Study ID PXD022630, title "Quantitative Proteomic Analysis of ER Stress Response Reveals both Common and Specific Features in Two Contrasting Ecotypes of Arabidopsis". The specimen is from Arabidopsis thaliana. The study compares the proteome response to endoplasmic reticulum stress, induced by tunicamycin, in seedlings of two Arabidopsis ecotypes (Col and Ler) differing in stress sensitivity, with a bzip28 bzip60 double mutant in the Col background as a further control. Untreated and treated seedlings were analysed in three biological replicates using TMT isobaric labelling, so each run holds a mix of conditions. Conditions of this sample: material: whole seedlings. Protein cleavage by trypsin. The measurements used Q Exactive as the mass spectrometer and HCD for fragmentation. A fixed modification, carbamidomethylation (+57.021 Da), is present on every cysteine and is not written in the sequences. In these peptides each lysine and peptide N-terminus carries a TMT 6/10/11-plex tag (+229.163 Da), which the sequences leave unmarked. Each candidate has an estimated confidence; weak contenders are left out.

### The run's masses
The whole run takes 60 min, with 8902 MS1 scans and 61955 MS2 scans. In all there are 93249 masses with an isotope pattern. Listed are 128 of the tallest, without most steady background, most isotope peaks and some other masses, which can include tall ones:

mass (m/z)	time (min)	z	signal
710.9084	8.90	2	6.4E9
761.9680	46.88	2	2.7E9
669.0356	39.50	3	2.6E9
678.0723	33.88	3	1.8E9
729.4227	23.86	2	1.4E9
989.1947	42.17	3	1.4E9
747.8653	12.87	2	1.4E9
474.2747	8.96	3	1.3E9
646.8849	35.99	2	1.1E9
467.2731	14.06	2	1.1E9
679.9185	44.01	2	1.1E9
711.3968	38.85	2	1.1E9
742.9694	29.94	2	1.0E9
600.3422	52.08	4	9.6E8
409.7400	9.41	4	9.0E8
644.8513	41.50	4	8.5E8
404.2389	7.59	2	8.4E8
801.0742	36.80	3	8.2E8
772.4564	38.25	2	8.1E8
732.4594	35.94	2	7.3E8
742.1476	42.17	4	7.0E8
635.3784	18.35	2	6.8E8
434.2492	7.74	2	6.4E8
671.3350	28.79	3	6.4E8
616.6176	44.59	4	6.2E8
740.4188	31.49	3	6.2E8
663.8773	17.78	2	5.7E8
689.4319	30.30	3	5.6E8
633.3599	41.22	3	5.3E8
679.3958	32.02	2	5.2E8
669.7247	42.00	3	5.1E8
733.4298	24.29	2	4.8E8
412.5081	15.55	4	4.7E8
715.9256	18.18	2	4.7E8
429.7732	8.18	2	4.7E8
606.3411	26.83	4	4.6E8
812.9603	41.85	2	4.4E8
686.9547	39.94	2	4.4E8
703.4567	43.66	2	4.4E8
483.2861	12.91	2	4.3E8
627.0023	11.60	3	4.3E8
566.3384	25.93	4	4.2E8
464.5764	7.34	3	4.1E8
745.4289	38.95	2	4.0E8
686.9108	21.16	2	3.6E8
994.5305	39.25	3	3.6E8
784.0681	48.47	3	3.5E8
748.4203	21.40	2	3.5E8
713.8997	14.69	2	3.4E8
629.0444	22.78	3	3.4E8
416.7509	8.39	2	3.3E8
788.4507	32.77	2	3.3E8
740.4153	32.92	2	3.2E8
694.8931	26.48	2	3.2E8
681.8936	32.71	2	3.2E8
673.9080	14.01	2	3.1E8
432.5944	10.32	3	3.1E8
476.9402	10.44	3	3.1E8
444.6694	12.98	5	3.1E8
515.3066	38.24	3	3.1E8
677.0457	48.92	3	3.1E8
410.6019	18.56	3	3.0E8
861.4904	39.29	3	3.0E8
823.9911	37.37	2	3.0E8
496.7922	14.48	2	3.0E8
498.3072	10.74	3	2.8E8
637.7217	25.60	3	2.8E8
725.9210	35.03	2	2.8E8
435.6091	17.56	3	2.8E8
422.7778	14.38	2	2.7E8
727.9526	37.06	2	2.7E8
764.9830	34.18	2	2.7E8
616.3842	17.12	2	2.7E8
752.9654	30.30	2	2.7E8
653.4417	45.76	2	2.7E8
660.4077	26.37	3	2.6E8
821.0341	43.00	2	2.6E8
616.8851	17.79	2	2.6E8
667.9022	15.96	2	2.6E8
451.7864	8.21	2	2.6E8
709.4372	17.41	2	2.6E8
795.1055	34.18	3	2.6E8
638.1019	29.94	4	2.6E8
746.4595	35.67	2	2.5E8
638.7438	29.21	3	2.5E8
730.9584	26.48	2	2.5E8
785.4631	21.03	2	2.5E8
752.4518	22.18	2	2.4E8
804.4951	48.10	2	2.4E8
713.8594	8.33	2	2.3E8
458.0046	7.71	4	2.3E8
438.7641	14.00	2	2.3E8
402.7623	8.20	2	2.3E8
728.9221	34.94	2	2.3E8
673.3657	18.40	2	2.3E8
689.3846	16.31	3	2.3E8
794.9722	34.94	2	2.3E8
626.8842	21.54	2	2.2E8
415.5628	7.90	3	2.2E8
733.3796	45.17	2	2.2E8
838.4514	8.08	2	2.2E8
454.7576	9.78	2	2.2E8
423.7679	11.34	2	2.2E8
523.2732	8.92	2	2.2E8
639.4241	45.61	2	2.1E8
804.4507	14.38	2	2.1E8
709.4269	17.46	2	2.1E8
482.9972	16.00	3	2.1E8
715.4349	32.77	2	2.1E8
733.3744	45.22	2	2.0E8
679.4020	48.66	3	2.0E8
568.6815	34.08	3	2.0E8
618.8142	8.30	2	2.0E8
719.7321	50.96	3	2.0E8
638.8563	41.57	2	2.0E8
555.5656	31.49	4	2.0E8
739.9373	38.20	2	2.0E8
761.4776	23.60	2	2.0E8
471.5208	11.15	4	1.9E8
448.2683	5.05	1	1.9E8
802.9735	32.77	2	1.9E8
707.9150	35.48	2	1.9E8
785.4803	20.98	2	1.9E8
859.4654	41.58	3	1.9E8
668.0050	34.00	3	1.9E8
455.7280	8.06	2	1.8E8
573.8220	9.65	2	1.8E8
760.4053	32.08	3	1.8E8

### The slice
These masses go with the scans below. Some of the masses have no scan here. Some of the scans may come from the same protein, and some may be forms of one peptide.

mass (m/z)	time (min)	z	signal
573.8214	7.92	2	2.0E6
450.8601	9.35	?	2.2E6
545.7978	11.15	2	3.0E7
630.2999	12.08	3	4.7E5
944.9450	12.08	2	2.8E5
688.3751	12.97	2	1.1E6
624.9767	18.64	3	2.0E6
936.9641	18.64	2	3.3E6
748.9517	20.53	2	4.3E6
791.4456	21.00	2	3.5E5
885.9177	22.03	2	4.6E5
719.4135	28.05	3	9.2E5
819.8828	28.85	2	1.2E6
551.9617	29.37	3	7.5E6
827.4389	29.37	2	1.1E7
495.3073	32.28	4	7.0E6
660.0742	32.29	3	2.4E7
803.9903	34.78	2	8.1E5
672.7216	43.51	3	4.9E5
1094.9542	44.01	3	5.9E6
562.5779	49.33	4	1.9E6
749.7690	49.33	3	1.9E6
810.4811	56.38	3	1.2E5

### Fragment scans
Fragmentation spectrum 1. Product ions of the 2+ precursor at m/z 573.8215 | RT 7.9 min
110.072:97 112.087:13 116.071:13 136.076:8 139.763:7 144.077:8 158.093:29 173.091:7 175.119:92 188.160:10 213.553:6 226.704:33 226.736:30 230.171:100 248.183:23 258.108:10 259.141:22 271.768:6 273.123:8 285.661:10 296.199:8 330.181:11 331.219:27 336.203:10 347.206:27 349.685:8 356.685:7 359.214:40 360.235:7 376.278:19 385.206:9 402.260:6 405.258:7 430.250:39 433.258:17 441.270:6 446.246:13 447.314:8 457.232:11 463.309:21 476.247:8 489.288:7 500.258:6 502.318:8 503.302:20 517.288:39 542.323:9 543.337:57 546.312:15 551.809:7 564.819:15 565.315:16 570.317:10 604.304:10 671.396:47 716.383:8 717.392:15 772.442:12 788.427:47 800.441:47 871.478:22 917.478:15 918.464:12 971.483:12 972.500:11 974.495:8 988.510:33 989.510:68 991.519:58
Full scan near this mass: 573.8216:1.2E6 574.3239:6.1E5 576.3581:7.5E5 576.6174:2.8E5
Suggested sequence: EAIQEATR
Match confidence: 0.90
Lower-ranked matches: none
What each peak is: 112.09 -> R-NH3 immonium | 158.09 -> y(1)-NH3 | 175.12 -> y(1) | 230.17 -> cleaved tag | 259.14 -> y(2)-NH3 | 330.18 -> y(3)-NH3 | 331.22 -> a(1) | 347.21 -> y(3) | 359.21 -> b(1) | 402.26 -> a(2) | 430.25 -> b(2) | 476.25 -> y(4) | 543.34 -> b(3) | 564.82 -> precursor-H2O++ | 565.32 -> precursor-NH3++ | 604.30 -> y(5) | 671.40 -> b(4) | 717.39 -> y(6) | 772.44 -> a(5) | 788.43 -> y(7) | 800.44 -> b(5) | 871.48 -> b(6)

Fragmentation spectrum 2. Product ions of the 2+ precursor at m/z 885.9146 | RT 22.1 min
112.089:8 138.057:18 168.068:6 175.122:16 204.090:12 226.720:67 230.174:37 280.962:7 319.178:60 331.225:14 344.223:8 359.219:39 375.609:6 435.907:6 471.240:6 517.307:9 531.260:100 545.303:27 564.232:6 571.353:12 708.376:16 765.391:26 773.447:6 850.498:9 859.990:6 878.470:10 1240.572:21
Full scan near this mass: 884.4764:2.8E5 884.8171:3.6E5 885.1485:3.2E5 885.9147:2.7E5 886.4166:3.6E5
Suggested sequence: EWYGISCDPDSGR
Match confidence: 0.99
Lower-ranked matches: none
What each peak is: 112.09 -> R-NH3 immonium | 175.12 -> y(1) | 230.17 -> cleaved tag | 319.18 -> y(3) | 331.23 -> a(1) | 359.22 -> b(1) | 517.31 -> a(2) | 531.26 -> y(5) | 545.30 -> b(2) | 765.39 -> b(4) | 878.47 -> b(5) | 1240.57 -> b(8)

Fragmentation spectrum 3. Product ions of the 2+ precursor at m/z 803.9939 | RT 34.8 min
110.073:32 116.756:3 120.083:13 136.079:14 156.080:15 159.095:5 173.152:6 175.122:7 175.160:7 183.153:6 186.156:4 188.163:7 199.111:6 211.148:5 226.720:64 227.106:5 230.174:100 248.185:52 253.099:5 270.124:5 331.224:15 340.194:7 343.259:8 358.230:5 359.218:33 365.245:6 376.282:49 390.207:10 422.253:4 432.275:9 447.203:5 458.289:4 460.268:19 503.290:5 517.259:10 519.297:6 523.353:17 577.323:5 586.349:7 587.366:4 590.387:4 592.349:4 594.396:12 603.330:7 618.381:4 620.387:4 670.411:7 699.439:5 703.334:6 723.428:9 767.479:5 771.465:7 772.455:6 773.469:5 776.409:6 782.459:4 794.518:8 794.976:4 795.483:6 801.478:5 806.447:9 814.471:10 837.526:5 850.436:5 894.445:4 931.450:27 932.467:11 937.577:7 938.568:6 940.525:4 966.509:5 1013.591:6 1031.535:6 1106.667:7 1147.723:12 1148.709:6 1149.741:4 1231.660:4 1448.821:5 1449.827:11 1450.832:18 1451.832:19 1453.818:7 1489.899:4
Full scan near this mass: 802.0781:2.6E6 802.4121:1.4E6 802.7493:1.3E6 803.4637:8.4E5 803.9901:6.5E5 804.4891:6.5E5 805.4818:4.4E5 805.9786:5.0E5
Suggested sequence: ETPLTIEAFK
Match confidence: 0.99
Lower-ranked matches: none
What each peak is: 120.08 -> F immonium | 230.17 -> cleaved tag | 331.22 -> a(1) | 359.22 -> b(1) | 376.28 -> y(1) | 432.28 -> a(2) | 460.27 -> b(2) | 523.35 -> y(2) | 594.40 -> y(3) | 670.41 -> b(4) | 723.43 -> y(4) | 771.47 -> b(5) | 772.46 -> b(5) isotope | 773.47 -> b(5) 2nd isotope | 794.98 -> precursor-H2O++ | 795.48 -> precursor-NH3++ | 937.58 -> y(6) | 938.57 -> y(6) isotope | 1013.59 -> b(7) | 1147.72 -> y(8) | 1148.71 -> y(8) isotope

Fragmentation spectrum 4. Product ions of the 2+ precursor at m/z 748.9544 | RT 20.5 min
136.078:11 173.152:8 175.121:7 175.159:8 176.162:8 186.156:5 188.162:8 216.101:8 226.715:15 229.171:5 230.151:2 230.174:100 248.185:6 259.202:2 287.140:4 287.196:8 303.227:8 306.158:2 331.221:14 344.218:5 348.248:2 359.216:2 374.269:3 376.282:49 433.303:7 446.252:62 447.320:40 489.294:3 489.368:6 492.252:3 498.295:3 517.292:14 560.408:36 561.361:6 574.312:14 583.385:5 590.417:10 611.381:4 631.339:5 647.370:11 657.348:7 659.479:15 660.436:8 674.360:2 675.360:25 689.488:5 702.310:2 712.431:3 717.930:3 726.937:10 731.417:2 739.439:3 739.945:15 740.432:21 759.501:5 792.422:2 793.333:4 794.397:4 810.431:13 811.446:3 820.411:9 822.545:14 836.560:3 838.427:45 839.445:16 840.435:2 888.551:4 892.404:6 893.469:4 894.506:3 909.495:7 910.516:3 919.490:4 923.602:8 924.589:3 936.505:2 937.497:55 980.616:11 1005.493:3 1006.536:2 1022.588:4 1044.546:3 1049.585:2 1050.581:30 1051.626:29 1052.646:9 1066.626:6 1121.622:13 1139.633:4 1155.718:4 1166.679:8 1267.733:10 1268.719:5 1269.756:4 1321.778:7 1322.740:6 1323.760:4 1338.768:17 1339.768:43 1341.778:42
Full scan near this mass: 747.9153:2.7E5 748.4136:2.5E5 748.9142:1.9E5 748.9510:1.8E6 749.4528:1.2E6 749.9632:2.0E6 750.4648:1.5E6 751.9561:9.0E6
Suggested sequence: TDAGTYVIAK
Match confidence: 0.99
Lower-ranked matches: none
What each peak is: 136.08 -> Y immonium | 230.17 -> cleaved tag | 303.23 -> a(1) | 331.22 -> b(1) | 376.28 -> y(1) | 446.25 -> b(2) | 447.32 -> y(2) | 489.29 -> a(3) | 517.29 -> b(3) | 560.41 -> y(3) | 574.31 -> b(4) | 647.37 -> a(5) | 657.35 -> b(5)-H2O | 659.48 -> y(4) | 675.36 -> b(5) | 739.95 -> precursor-H2O++ | 740.43 -> precursor-NH3++ | 810.43 -> a(6) | 811.45 -> a(6) isotope | 820.41 -> b(6)-H2O | 822.55 -> y(5) | 838.43 -> b(6) | 909.50 -> a(7) | 919.49 -> b(7)-H2O | 923.60 -> y(6) | 937.50 -> b(7) | 980.62 -> y(7) | 1022.59 -> a(8) | 1050.58 -> b(8) | 1121.62 -> b(9) | 1166.68 -> y(9)

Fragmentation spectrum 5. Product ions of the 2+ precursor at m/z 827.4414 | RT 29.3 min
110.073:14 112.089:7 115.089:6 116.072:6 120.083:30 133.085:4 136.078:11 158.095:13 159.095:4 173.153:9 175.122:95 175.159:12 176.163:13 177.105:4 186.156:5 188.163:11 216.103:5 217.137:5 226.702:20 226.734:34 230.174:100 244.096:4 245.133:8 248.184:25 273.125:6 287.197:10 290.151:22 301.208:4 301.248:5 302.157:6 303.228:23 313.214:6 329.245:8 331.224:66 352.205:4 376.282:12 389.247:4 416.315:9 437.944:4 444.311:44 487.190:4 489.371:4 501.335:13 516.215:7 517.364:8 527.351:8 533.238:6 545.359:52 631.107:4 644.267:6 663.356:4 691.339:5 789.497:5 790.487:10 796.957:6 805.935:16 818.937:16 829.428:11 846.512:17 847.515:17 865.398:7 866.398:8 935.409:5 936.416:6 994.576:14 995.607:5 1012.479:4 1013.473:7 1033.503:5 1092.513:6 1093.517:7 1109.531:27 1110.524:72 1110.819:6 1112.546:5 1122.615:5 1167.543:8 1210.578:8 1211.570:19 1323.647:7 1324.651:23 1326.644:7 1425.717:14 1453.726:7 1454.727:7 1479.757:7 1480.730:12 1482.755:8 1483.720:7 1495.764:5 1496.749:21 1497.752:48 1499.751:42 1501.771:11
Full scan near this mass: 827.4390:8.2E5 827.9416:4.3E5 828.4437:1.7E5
Suggested sequence: TLTPFGFQNEDR
Match confidence: 0.99
Lower-ranked matches: none
What each peak is: 112.09 -> R-NH3 immonium | 120.08 -> F immonium | 158.10 -> y(1)-NH3 | 175.12 -> y(1) | 230.17 -> cleaved tag | 273.13 -> y(2)-NH3 | 290.15 -> y(2) | 302.16 -> int PFG | 303.23 -> a(1) | 331.22 -> b(1) | 416.32 -> a(2) | 444.31 -> b(2) | 487.19 -> int QNED | 516.22 -> y(4)-NH3 | 517.36 -> a(3) | 527.35 -> b(3)-H2O | 533.24 -> y(4) | 545.36 -> b(3) | 644.27 -> y(5)-NH3 | 691.34 -> int PFGFQN | 789.50 -> b(5) | 818.94 -> precursor-NH3++ | 846.51 -> b(6) | 847.52 -> b(6) isotope | 865.40 -> y(7) | 1012.48 -> y(8) | 1092.51 -> y(9)-NH3 | 1093.52 -> y(9)-NH3 isotope | 1109.53 -> y(9) | 1210.58 -> y(10) | 1323.65 -> y(11) | 1479.76 -> b(11)

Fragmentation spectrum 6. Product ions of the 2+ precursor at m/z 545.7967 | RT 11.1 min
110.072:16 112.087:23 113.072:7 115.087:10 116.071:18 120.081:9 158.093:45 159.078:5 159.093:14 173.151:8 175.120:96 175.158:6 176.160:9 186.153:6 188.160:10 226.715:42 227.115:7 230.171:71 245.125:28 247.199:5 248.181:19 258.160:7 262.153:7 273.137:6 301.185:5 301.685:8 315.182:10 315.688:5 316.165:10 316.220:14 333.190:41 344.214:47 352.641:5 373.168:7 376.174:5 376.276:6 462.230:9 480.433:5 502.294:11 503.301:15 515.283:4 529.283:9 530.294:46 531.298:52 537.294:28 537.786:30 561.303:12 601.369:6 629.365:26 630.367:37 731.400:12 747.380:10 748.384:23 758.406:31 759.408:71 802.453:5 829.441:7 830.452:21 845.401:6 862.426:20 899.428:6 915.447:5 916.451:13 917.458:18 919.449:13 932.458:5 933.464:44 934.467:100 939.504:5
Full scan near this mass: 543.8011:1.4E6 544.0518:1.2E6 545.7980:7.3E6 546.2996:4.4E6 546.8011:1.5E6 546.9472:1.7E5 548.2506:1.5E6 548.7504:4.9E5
Suggested sequence: NWVEASR
Match confidence: 0.90
Lower-ranked matches: none
What each peak is: 112.09 -> R-NH3 immonium | 158.09 -> y(1)-NH3 | 159.09 -> W immonium | 175.12 -> y(1) | 230.17 -> cleaved tag | 245.13 -> y(2)-NH3 | 262.15 -> y(2) | 315.18 -> y(3)-H2O | 316.17 -> y(3)-NH3 | 316.22 -> a(1) | 333.19 -> y(3) | 344.21 -> b(1) | 462.23 -> y(4) | 502.29 -> a(2) | 530.29 -> b(2) | 561.30 -> y(5) | 601.37 -> a(3) | 629.37 -> b(3) | 747.38 -> y(6) | 758.41 -> b(4) | 829.44 -> b(5)

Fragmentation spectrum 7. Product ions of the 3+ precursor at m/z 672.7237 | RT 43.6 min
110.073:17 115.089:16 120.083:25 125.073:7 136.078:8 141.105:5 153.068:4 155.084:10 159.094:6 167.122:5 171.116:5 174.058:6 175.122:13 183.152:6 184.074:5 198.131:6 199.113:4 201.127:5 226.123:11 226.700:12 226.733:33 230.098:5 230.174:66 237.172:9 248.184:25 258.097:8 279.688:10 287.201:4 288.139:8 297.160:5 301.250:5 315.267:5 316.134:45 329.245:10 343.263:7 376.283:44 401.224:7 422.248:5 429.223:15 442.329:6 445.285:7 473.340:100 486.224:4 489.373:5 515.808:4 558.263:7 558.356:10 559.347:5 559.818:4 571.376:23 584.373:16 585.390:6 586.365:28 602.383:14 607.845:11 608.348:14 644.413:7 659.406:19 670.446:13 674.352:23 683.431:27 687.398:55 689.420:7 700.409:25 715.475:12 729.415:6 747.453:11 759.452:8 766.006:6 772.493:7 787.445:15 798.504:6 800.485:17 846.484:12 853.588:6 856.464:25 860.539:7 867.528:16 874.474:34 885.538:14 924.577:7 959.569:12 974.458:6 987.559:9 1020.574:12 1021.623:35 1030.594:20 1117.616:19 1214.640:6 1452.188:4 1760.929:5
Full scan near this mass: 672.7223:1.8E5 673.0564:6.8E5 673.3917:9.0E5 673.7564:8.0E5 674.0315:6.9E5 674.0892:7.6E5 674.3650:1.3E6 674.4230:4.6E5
Suggested sequence: GITGEIPPCITSLASLR as its M+2 isotope
Match confidence: 0.99
Lower-ranked matches: none
What each peak is: 175.12 -> y(1) | 230.17 -> cleaved tag | 287.20 -> b(1) | 422.25 -> y(8)-NH3++ | 473.34 -> a(3) | 558.36 -> b(4) | 607.85 -> y(11)++ | 608.35 -> y(11)++ isotope | 659.41 -> a(5) | 687.40 -> b(5) | 747.45 -> y(7) | 772.49 -> a(6) | 800.49 -> b(6) | 860.54 -> y(8) | 1020.57 -> y(9) | 1117.62 -> y(10)

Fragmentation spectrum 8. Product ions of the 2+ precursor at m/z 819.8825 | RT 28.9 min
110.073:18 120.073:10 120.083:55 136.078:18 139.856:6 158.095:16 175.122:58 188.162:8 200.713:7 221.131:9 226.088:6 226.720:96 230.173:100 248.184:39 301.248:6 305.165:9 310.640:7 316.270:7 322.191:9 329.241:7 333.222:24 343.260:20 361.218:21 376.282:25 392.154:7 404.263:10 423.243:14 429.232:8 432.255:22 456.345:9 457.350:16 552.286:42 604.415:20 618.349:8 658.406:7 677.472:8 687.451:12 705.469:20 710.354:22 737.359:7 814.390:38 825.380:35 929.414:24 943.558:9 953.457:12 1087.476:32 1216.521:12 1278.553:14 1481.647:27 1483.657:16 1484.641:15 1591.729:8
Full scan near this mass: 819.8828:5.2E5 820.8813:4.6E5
Suggested sequence: MAYDDFDETFR
Match confidence: 0.99
Lower-ranked matches: none
What each peak is: 120.08 -> F immonium | 136.08 -> Y immonium | 158.10 -> y(1)-NH3 | 175.12 -> y(1) | 230.17 -> cleaved tag | 305.17 -> y(2)-NH3 | 322.19 -> y(2) | 333.22 -> a(1) | 361.22 -> b(1) | 392.15 -> int FDE | 404.26 -> a(2) | 423.24 -> y(3) | 432.26 -> b(2) | 552.29 -> y(4) | 710.35 -> b(4) | 814.39 -> y(6) | 825.38 -> b(5) | 929.41 -> y(7) | 1087.48 -> b(7) | 1216.52 -> b(8) | 1278.55 -> y(10)

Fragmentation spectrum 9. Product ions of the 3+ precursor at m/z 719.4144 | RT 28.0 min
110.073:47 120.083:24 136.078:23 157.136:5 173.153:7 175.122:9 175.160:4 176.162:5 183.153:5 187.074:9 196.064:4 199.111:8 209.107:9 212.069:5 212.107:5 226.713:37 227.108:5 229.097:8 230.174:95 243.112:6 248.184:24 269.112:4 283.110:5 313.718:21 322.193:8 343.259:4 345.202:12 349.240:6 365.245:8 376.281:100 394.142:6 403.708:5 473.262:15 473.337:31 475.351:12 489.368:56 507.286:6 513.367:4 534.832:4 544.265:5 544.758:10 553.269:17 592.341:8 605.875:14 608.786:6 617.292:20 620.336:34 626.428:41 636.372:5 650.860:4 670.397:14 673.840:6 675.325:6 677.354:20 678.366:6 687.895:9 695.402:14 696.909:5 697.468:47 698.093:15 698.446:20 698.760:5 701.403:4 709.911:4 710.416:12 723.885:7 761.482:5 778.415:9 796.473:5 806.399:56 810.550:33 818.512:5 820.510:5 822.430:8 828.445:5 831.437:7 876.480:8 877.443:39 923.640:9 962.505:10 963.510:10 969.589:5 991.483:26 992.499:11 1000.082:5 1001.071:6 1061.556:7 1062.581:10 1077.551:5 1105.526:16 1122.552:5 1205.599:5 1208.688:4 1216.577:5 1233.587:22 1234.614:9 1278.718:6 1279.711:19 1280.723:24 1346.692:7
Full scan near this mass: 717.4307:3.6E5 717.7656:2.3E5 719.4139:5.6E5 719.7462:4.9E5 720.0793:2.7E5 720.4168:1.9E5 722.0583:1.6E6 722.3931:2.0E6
Suggested sequence: DQFGEANNQIIAHLK
Match confidence: 0.99
Lower-ranked matches: none
What each peak is: 110.07 -> H immonium | 120.08 -> F immonium | 187.07 -> int GE | 209.11 -> int AH | 229.10 -> int NN | 230.17 -> cleaved tag | 243.11 -> int NQ | 313.72 -> y(3)++ | 322.19 -> int IAH | 345.20 -> b(1) | 349.24 -> y(4)++ | 376.28 -> y(1) | 473.26 -> b(2) | 489.37 -> y(2) | 592.34 -> a(3) | 620.34 -> b(3) | 626.43 -> y(3) | 677.35 -> b(4) | 678.37 -> b(4) isotope | 697.47 -> y(4) | 778.42 -> a(5) | 806.40 -> b(5) | 810.55 -> y(5) | 877.44 -> b(6) | 923.64 -> y(6) | 991.48 -> b(7) | 992.50 -> b(7) isotope | 1105.53 -> b(8) | 1205.60 -> a(9) | 1233.59 -> b(9)

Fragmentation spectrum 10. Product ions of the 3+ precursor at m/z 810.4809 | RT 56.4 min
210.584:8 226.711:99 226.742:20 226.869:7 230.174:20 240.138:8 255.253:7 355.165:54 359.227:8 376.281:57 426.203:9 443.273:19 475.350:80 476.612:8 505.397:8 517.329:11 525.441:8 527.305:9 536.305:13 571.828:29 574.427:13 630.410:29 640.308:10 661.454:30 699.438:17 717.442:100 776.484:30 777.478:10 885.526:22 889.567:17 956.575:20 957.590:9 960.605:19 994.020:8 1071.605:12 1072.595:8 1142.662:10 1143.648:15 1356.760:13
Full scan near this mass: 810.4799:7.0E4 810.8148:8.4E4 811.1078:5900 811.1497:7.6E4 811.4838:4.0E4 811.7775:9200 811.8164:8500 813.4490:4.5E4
Suggested sequence: SLSISPAADAVDLALDSVVK
Match confidence: 0.99
Lower-ranked matches: none
What each peak is: 230.17 -> cleaved tag | 240.14 -> int PAA | 355.17 -> int PAAD | 376.28 -> y(1) | 426.20 -> int PAADA | 475.35 -> y(2) | 517.33 -> b(3) | 574.43 -> y(3) | 630.41 -> b(4) | 661.45 -> y(4) | 699.44 -> b(5)-H2O | 717.44 -> b(5) | 776.48 -> y(5) | 777.48 -> y(5) isotope | 885.53 -> b(7) | 889.57 -> y(6) | 956.58 -> b(8) | 957.59 -> b(8) isotope | 960.61 -> y(7) | 1071.61 -> b(9) | 1072.60 -> b(9) isotope

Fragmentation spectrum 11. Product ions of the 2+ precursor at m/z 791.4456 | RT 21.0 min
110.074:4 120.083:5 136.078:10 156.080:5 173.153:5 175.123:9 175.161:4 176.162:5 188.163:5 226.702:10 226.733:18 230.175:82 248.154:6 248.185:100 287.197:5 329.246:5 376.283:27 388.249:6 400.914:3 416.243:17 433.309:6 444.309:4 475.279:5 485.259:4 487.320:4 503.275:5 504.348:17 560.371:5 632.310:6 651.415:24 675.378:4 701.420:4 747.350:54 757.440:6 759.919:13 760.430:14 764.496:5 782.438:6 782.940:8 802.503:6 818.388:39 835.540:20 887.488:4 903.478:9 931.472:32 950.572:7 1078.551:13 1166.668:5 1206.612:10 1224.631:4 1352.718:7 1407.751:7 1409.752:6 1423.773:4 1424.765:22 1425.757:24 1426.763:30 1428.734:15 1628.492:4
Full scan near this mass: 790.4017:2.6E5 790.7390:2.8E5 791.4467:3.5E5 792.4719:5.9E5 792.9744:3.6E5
Suggested sequence: GESEDAIFQK
Match confidence: 0.99
Lower-ranked matches: none
What each peak is: 120.08 -> F immonium | 230.18 -> cleaved tag | 287.20 -> b(1) | 376.28 -> y(1) | 388.25 -> a(2) | 416.24 -> b(2) | 475.28 -> a(3) | 485.26 -> b(3)-H2O | 487.32 -> y(2)-NH3 | 503.28 -> b(3) | 504.35 -> y(2) | 651.42 -> y(3) | 747.35 -> b(5) | 764.50 -> y(4) | 782.44 -> precursor-H2O++ | 782.94 -> precursor-NH3++ | 818.39 -> b(6) | 835.54 -> y(5) | 903.48 -> a(7) | 931.47 -> b(7) | 950.57 -> y(6) | 1078.55 -> b(8) | 1206.61 -> b(9)

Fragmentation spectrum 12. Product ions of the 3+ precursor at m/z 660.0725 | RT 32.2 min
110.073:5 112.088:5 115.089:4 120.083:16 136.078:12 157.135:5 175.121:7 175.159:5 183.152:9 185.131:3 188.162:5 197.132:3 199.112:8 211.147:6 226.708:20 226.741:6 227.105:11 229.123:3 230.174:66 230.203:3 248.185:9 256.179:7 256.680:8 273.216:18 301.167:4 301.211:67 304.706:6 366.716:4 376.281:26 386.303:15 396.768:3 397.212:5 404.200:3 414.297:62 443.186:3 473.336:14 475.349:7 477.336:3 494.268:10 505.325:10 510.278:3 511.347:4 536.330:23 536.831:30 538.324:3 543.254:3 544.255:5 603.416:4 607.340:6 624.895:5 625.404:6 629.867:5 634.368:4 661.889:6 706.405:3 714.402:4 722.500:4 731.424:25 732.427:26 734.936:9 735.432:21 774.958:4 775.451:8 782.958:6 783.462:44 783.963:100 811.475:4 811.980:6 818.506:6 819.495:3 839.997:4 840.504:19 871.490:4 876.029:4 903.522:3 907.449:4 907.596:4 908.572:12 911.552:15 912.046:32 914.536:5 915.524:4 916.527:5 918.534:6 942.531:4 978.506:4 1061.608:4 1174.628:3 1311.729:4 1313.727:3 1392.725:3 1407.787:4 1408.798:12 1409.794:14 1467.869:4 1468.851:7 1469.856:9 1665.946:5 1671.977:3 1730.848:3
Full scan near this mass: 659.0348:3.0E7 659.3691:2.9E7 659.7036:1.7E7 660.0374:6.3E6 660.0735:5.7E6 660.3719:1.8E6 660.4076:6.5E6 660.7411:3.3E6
Suggested sequence: ALPPLADLARPEEK
Match confidence: 0.99
Lower-ranked matches: none
What each peak is: 112.09 -> R-NH3 immonium | 230.17 -> cleaved tag | 273.22 -> a(1) | 301.21 -> b(1) | 376.28 -> y(1) | 386.30 -> a(2) | 397.21 -> int PLAD | 414.30 -> b(2) | 494.27 -> int PPLAD | 505.33 -> y(2) | 511.35 -> b(3) | 536.33 -> y(7)++ | 536.83 -> y(7)++ isotope | 634.37 -> y(3) | 714.40 -> y(4)-NH3 | 731.42 -> y(4) | 782.96 -> y(12)++ | 1467.87 -> y(11) | 1468.85 -> y(11) isotope | 1469.86 -> y(11) 2nd isotope

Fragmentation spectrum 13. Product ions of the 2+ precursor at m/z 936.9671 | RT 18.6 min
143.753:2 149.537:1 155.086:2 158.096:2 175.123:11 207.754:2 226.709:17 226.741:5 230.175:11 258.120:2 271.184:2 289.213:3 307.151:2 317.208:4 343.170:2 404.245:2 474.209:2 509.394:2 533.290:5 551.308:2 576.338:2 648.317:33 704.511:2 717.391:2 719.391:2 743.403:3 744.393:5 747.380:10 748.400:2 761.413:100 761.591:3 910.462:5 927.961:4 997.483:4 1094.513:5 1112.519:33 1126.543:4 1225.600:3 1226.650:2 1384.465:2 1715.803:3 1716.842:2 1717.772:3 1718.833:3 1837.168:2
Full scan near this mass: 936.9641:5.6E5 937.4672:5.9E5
Suggested sequence: SSEDVYSDPGSTMLR
Match confidence: 0.99
Lower-ranked matches: none
What each peak is: 155.09 -> int PG | 158.10 -> y(1)-NH3 | 175.12 -> y(1) | 230.18 -> cleaved tag | 271.18 -> y(2)-NH3 | 289.21 -> a(1) | 317.21 -> b(1) | 343.17 -> int PGST | 404.25 -> b(2) | 474.21 -> int PGSTM | 533.29 -> b(3) | 648.32 -> b(4) | 719.39 -> a(5) | 743.40 -> y(7)-H2O | 744.39 -> y(7)-NH3 | 747.38 -> b(5) | 761.41 -> y(7) | 910.46 -> b(6) | 927.96 -> precursor-H2O++ | 997.48 -> b(7) | 1094.51 -> b(8)-H2O | 1112.52 -> b(8) | 1126.54 -> y(10) | 1225.60 -> y(11)

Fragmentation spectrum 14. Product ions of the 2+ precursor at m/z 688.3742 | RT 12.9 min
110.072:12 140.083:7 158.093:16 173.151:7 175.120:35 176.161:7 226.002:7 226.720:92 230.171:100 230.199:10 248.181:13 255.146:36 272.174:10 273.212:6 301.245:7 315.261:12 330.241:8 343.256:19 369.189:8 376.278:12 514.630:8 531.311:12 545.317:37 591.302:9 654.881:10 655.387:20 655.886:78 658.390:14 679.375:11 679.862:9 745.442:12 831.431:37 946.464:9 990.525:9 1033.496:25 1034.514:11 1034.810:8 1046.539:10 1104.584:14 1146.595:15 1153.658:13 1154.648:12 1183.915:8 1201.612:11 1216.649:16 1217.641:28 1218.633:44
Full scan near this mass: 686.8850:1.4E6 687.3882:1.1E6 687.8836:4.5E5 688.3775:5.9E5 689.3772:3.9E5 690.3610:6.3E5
Suggested sequence: LSDLSTSGNPR
Match confidence: 0.90
Lower-ranked matches: none
What each peak is: 158.09 -> y(1)-NH3 | 175.12 -> y(1) | 230.17 -> cleaved tag | 255.15 -> y(2)-NH3 | 272.17 -> y(2) | 315.26 -> a(1) | 343.26 -> b(1) | 369.19 -> y(3)-NH3 | 545.32 -> b(3) | 658.39 -> b(4) | 679.38 -> precursor-H2O++ | 679.86 -> precursor-NH3++ | 745.44 -> b(5) | 831.43 -> y(8) | 946.46 -> y(9) | 990.53 -> b(8) | 1033.50 -> y(10) | 1034.51 -> y(10) isotope | 1104.58 -> b(9) | 1201.61 -> b(10)

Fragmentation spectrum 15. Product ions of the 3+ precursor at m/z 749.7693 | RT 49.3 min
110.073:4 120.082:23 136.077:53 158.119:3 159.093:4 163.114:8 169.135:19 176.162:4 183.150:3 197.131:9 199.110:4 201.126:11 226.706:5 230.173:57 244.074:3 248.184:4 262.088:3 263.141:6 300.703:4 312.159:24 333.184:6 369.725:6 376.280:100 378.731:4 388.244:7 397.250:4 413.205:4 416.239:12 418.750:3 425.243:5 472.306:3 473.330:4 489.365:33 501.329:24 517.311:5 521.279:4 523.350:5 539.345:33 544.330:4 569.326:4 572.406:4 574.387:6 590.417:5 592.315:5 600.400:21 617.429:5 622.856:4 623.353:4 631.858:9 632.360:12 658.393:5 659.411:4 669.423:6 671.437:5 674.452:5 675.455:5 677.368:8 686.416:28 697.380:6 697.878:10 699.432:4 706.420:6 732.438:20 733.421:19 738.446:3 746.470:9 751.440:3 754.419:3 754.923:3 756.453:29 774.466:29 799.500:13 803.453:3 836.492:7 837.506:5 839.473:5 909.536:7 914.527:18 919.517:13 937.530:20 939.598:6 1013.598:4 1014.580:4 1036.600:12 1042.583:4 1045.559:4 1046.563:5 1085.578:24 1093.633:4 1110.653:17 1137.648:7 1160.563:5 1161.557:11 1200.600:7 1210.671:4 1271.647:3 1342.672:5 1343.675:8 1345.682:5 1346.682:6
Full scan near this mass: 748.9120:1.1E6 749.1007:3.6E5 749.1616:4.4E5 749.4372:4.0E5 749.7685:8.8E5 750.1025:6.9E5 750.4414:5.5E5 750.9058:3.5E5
Suggested sequence: SALVSSYVTPVDLFYK
Match confidence: 0.99
Lower-ranked matches: none
What each peak is: 120.08 -> F immonium | 136.08 -> Y immonium | 169.14 -> int PV-CO | 197.13 -> int PV | 199.11 -> int TP | 201.13 -> int VT | 230.17 -> cleaved tag | 263.14 -> int YV | 312.16 -> int PVD | 376.28 -> y(1) | 388.24 -> b(2) | 397.25 -> int VTPV | 413.21 -> int TPVD | 425.24 -> int PVDL | 473.33 -> a(3) | 501.33 -> b(3) | 539.35 -> y(2) | 572.41 -> a(4) | 600.40 -> b(4) | 669.42 -> b(5)-H2O | 686.42 -> y(3) | 746.47 -> a(6) | 756.45 -> b(6)-H2O | 774.47 -> b(6) | 799.50 -> y(4) | 909.54 -> a(7) | 914.53 -> y(5) | 919.52 -> b(7)-H2O | 937.53 -> b(7) | 1013.60 -> y(6) | 1036.60 -> b(8) | 1093.63 -> y(7)-NH3 | 1110.65 -> y(7) | 1137.65 -> b(9)

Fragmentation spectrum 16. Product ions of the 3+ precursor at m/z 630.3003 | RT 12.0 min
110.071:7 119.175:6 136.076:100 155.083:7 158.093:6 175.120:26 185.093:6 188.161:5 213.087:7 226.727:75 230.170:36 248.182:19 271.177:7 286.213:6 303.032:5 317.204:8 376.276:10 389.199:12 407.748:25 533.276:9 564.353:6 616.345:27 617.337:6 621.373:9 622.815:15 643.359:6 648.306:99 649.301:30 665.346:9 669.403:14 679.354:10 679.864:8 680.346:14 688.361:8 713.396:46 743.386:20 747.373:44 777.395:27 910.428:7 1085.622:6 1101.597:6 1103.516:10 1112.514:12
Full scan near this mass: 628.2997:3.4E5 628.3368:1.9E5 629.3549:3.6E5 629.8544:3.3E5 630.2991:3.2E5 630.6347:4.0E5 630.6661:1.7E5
Relative to scan 13, the neutral mass is about 15.96 Da heavier. Recurring here: scan 13's b(1), b(4), b(5), b(8) and y(1).
Suggested sequence: SSEDVYSDPGSTM(ox)LR
Match confidence: 0.90
Lower-ranked matches: none
What each peak is: 136.08 -> Y immonium | 155.08 -> int PG | 158.09 -> y(1)-NH3 | 175.12 -> y(1) | 185.09 -> int DP-CO | 213.09 -> int DP | 230.17 -> cleaved tag | 271.18 -> y(2)-NH3 | 317.20 -> b(1) | 389.20 -> y(7)++ | 533.28 -> b(3) | 616.35 -> y(6)-CH4SO | 648.31 -> b(4) | 649.30 -> b(4) isotope | 680.35 -> y(6) | 713.40 -> y(7)-CH4SO | 747.37 -> b(5) | 777.40 -> y(7) | 910.43 -> b(6) | 1112.51 -> b(8)

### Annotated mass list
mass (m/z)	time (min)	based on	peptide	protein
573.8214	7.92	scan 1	EAIQEATR	AT4g30600/F17I23_60 (Q9M0A0)
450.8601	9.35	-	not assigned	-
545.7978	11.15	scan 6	NWVEASR	SOX
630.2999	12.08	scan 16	SSEDVYSDPGSTM(ox)LR	GEP
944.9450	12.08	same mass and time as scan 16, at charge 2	SSEDVYSDPGSTM(ox)LR	GEP
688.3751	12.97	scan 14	LSDLSTSGNPR	AT4g30600/F17I23_60 (Q9M0A0)
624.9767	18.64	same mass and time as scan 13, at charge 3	SSEDVYSDPGSTMLR	GEP
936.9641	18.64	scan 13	SSEDVYSDPGSTMLR	GEP
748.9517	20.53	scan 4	TDAGTYVIAK	GEP
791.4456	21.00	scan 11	GESEDAIFQK	DRT100
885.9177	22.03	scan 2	EWYGISCDPDSGR	DRT100
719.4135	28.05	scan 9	DQFGEANNQIIAHLK	At5g13560 (Q8GY46)
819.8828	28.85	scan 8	MAYDDFDETFR	AT4g30600/F17I23_60 (Q9M0A0)
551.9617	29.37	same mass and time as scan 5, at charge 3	TLTPFGFQNEDR	GEP
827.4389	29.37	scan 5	TLTPFGFQNEDR	GEP
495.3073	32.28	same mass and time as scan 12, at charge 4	ALPPLADLARPEEK	GEP
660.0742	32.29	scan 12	ALPPLADLARPEEK	GEP
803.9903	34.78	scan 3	ETPLTIEAFK	At5g13560 (Q8GY46)
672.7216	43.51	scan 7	GITGEIPPCITSLASLR as its M+2 isotope	DRT100
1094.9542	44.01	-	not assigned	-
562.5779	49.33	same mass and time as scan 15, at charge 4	SALVSSYVTPVDLFYK	SOX
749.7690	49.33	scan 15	SALVSSYVTPVDLFYK	SOX
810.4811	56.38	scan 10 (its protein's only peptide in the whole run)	SLSISPAADAVDLALDSVVK	DEGP10 (rests on one peptide)

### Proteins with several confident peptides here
- Scans 1, 8 and 14: 3 peptides of AT4g30600/F17I23_60 (At4g30600, Q9M0A0). These scans cover residues 104-114, 501-508 and 567-577 of its 634 residues.
- Scans 2, 7 and 11: 3 peptides of DNA damage-repair/toleration protein DRT100 (DRT100, Q00874). These scans cover residues 62-74, 82-91 and 122-138 of its 372 residues.
- Scans 3 and 9: 2 peptides of At5g13560 (At5g13560, Q8GY46). These scans cover residues 258-267 and 391-405 of its 679 residues.
- Scans 4, 5, 12, 13 and 16: 4 peptides of Probable glutamyl endopeptidase, chloroplastic (GEP, Q8VZF3). These scans cover residues 145-158, 515-529, 531-540 and 810-821 of its 960 residues.
- Scans 6 and 15: 2 peptides of Sulfite oxidase (SOX, Q9S850). These scans cover residues 35-50 and 310-316 of its 393 residues.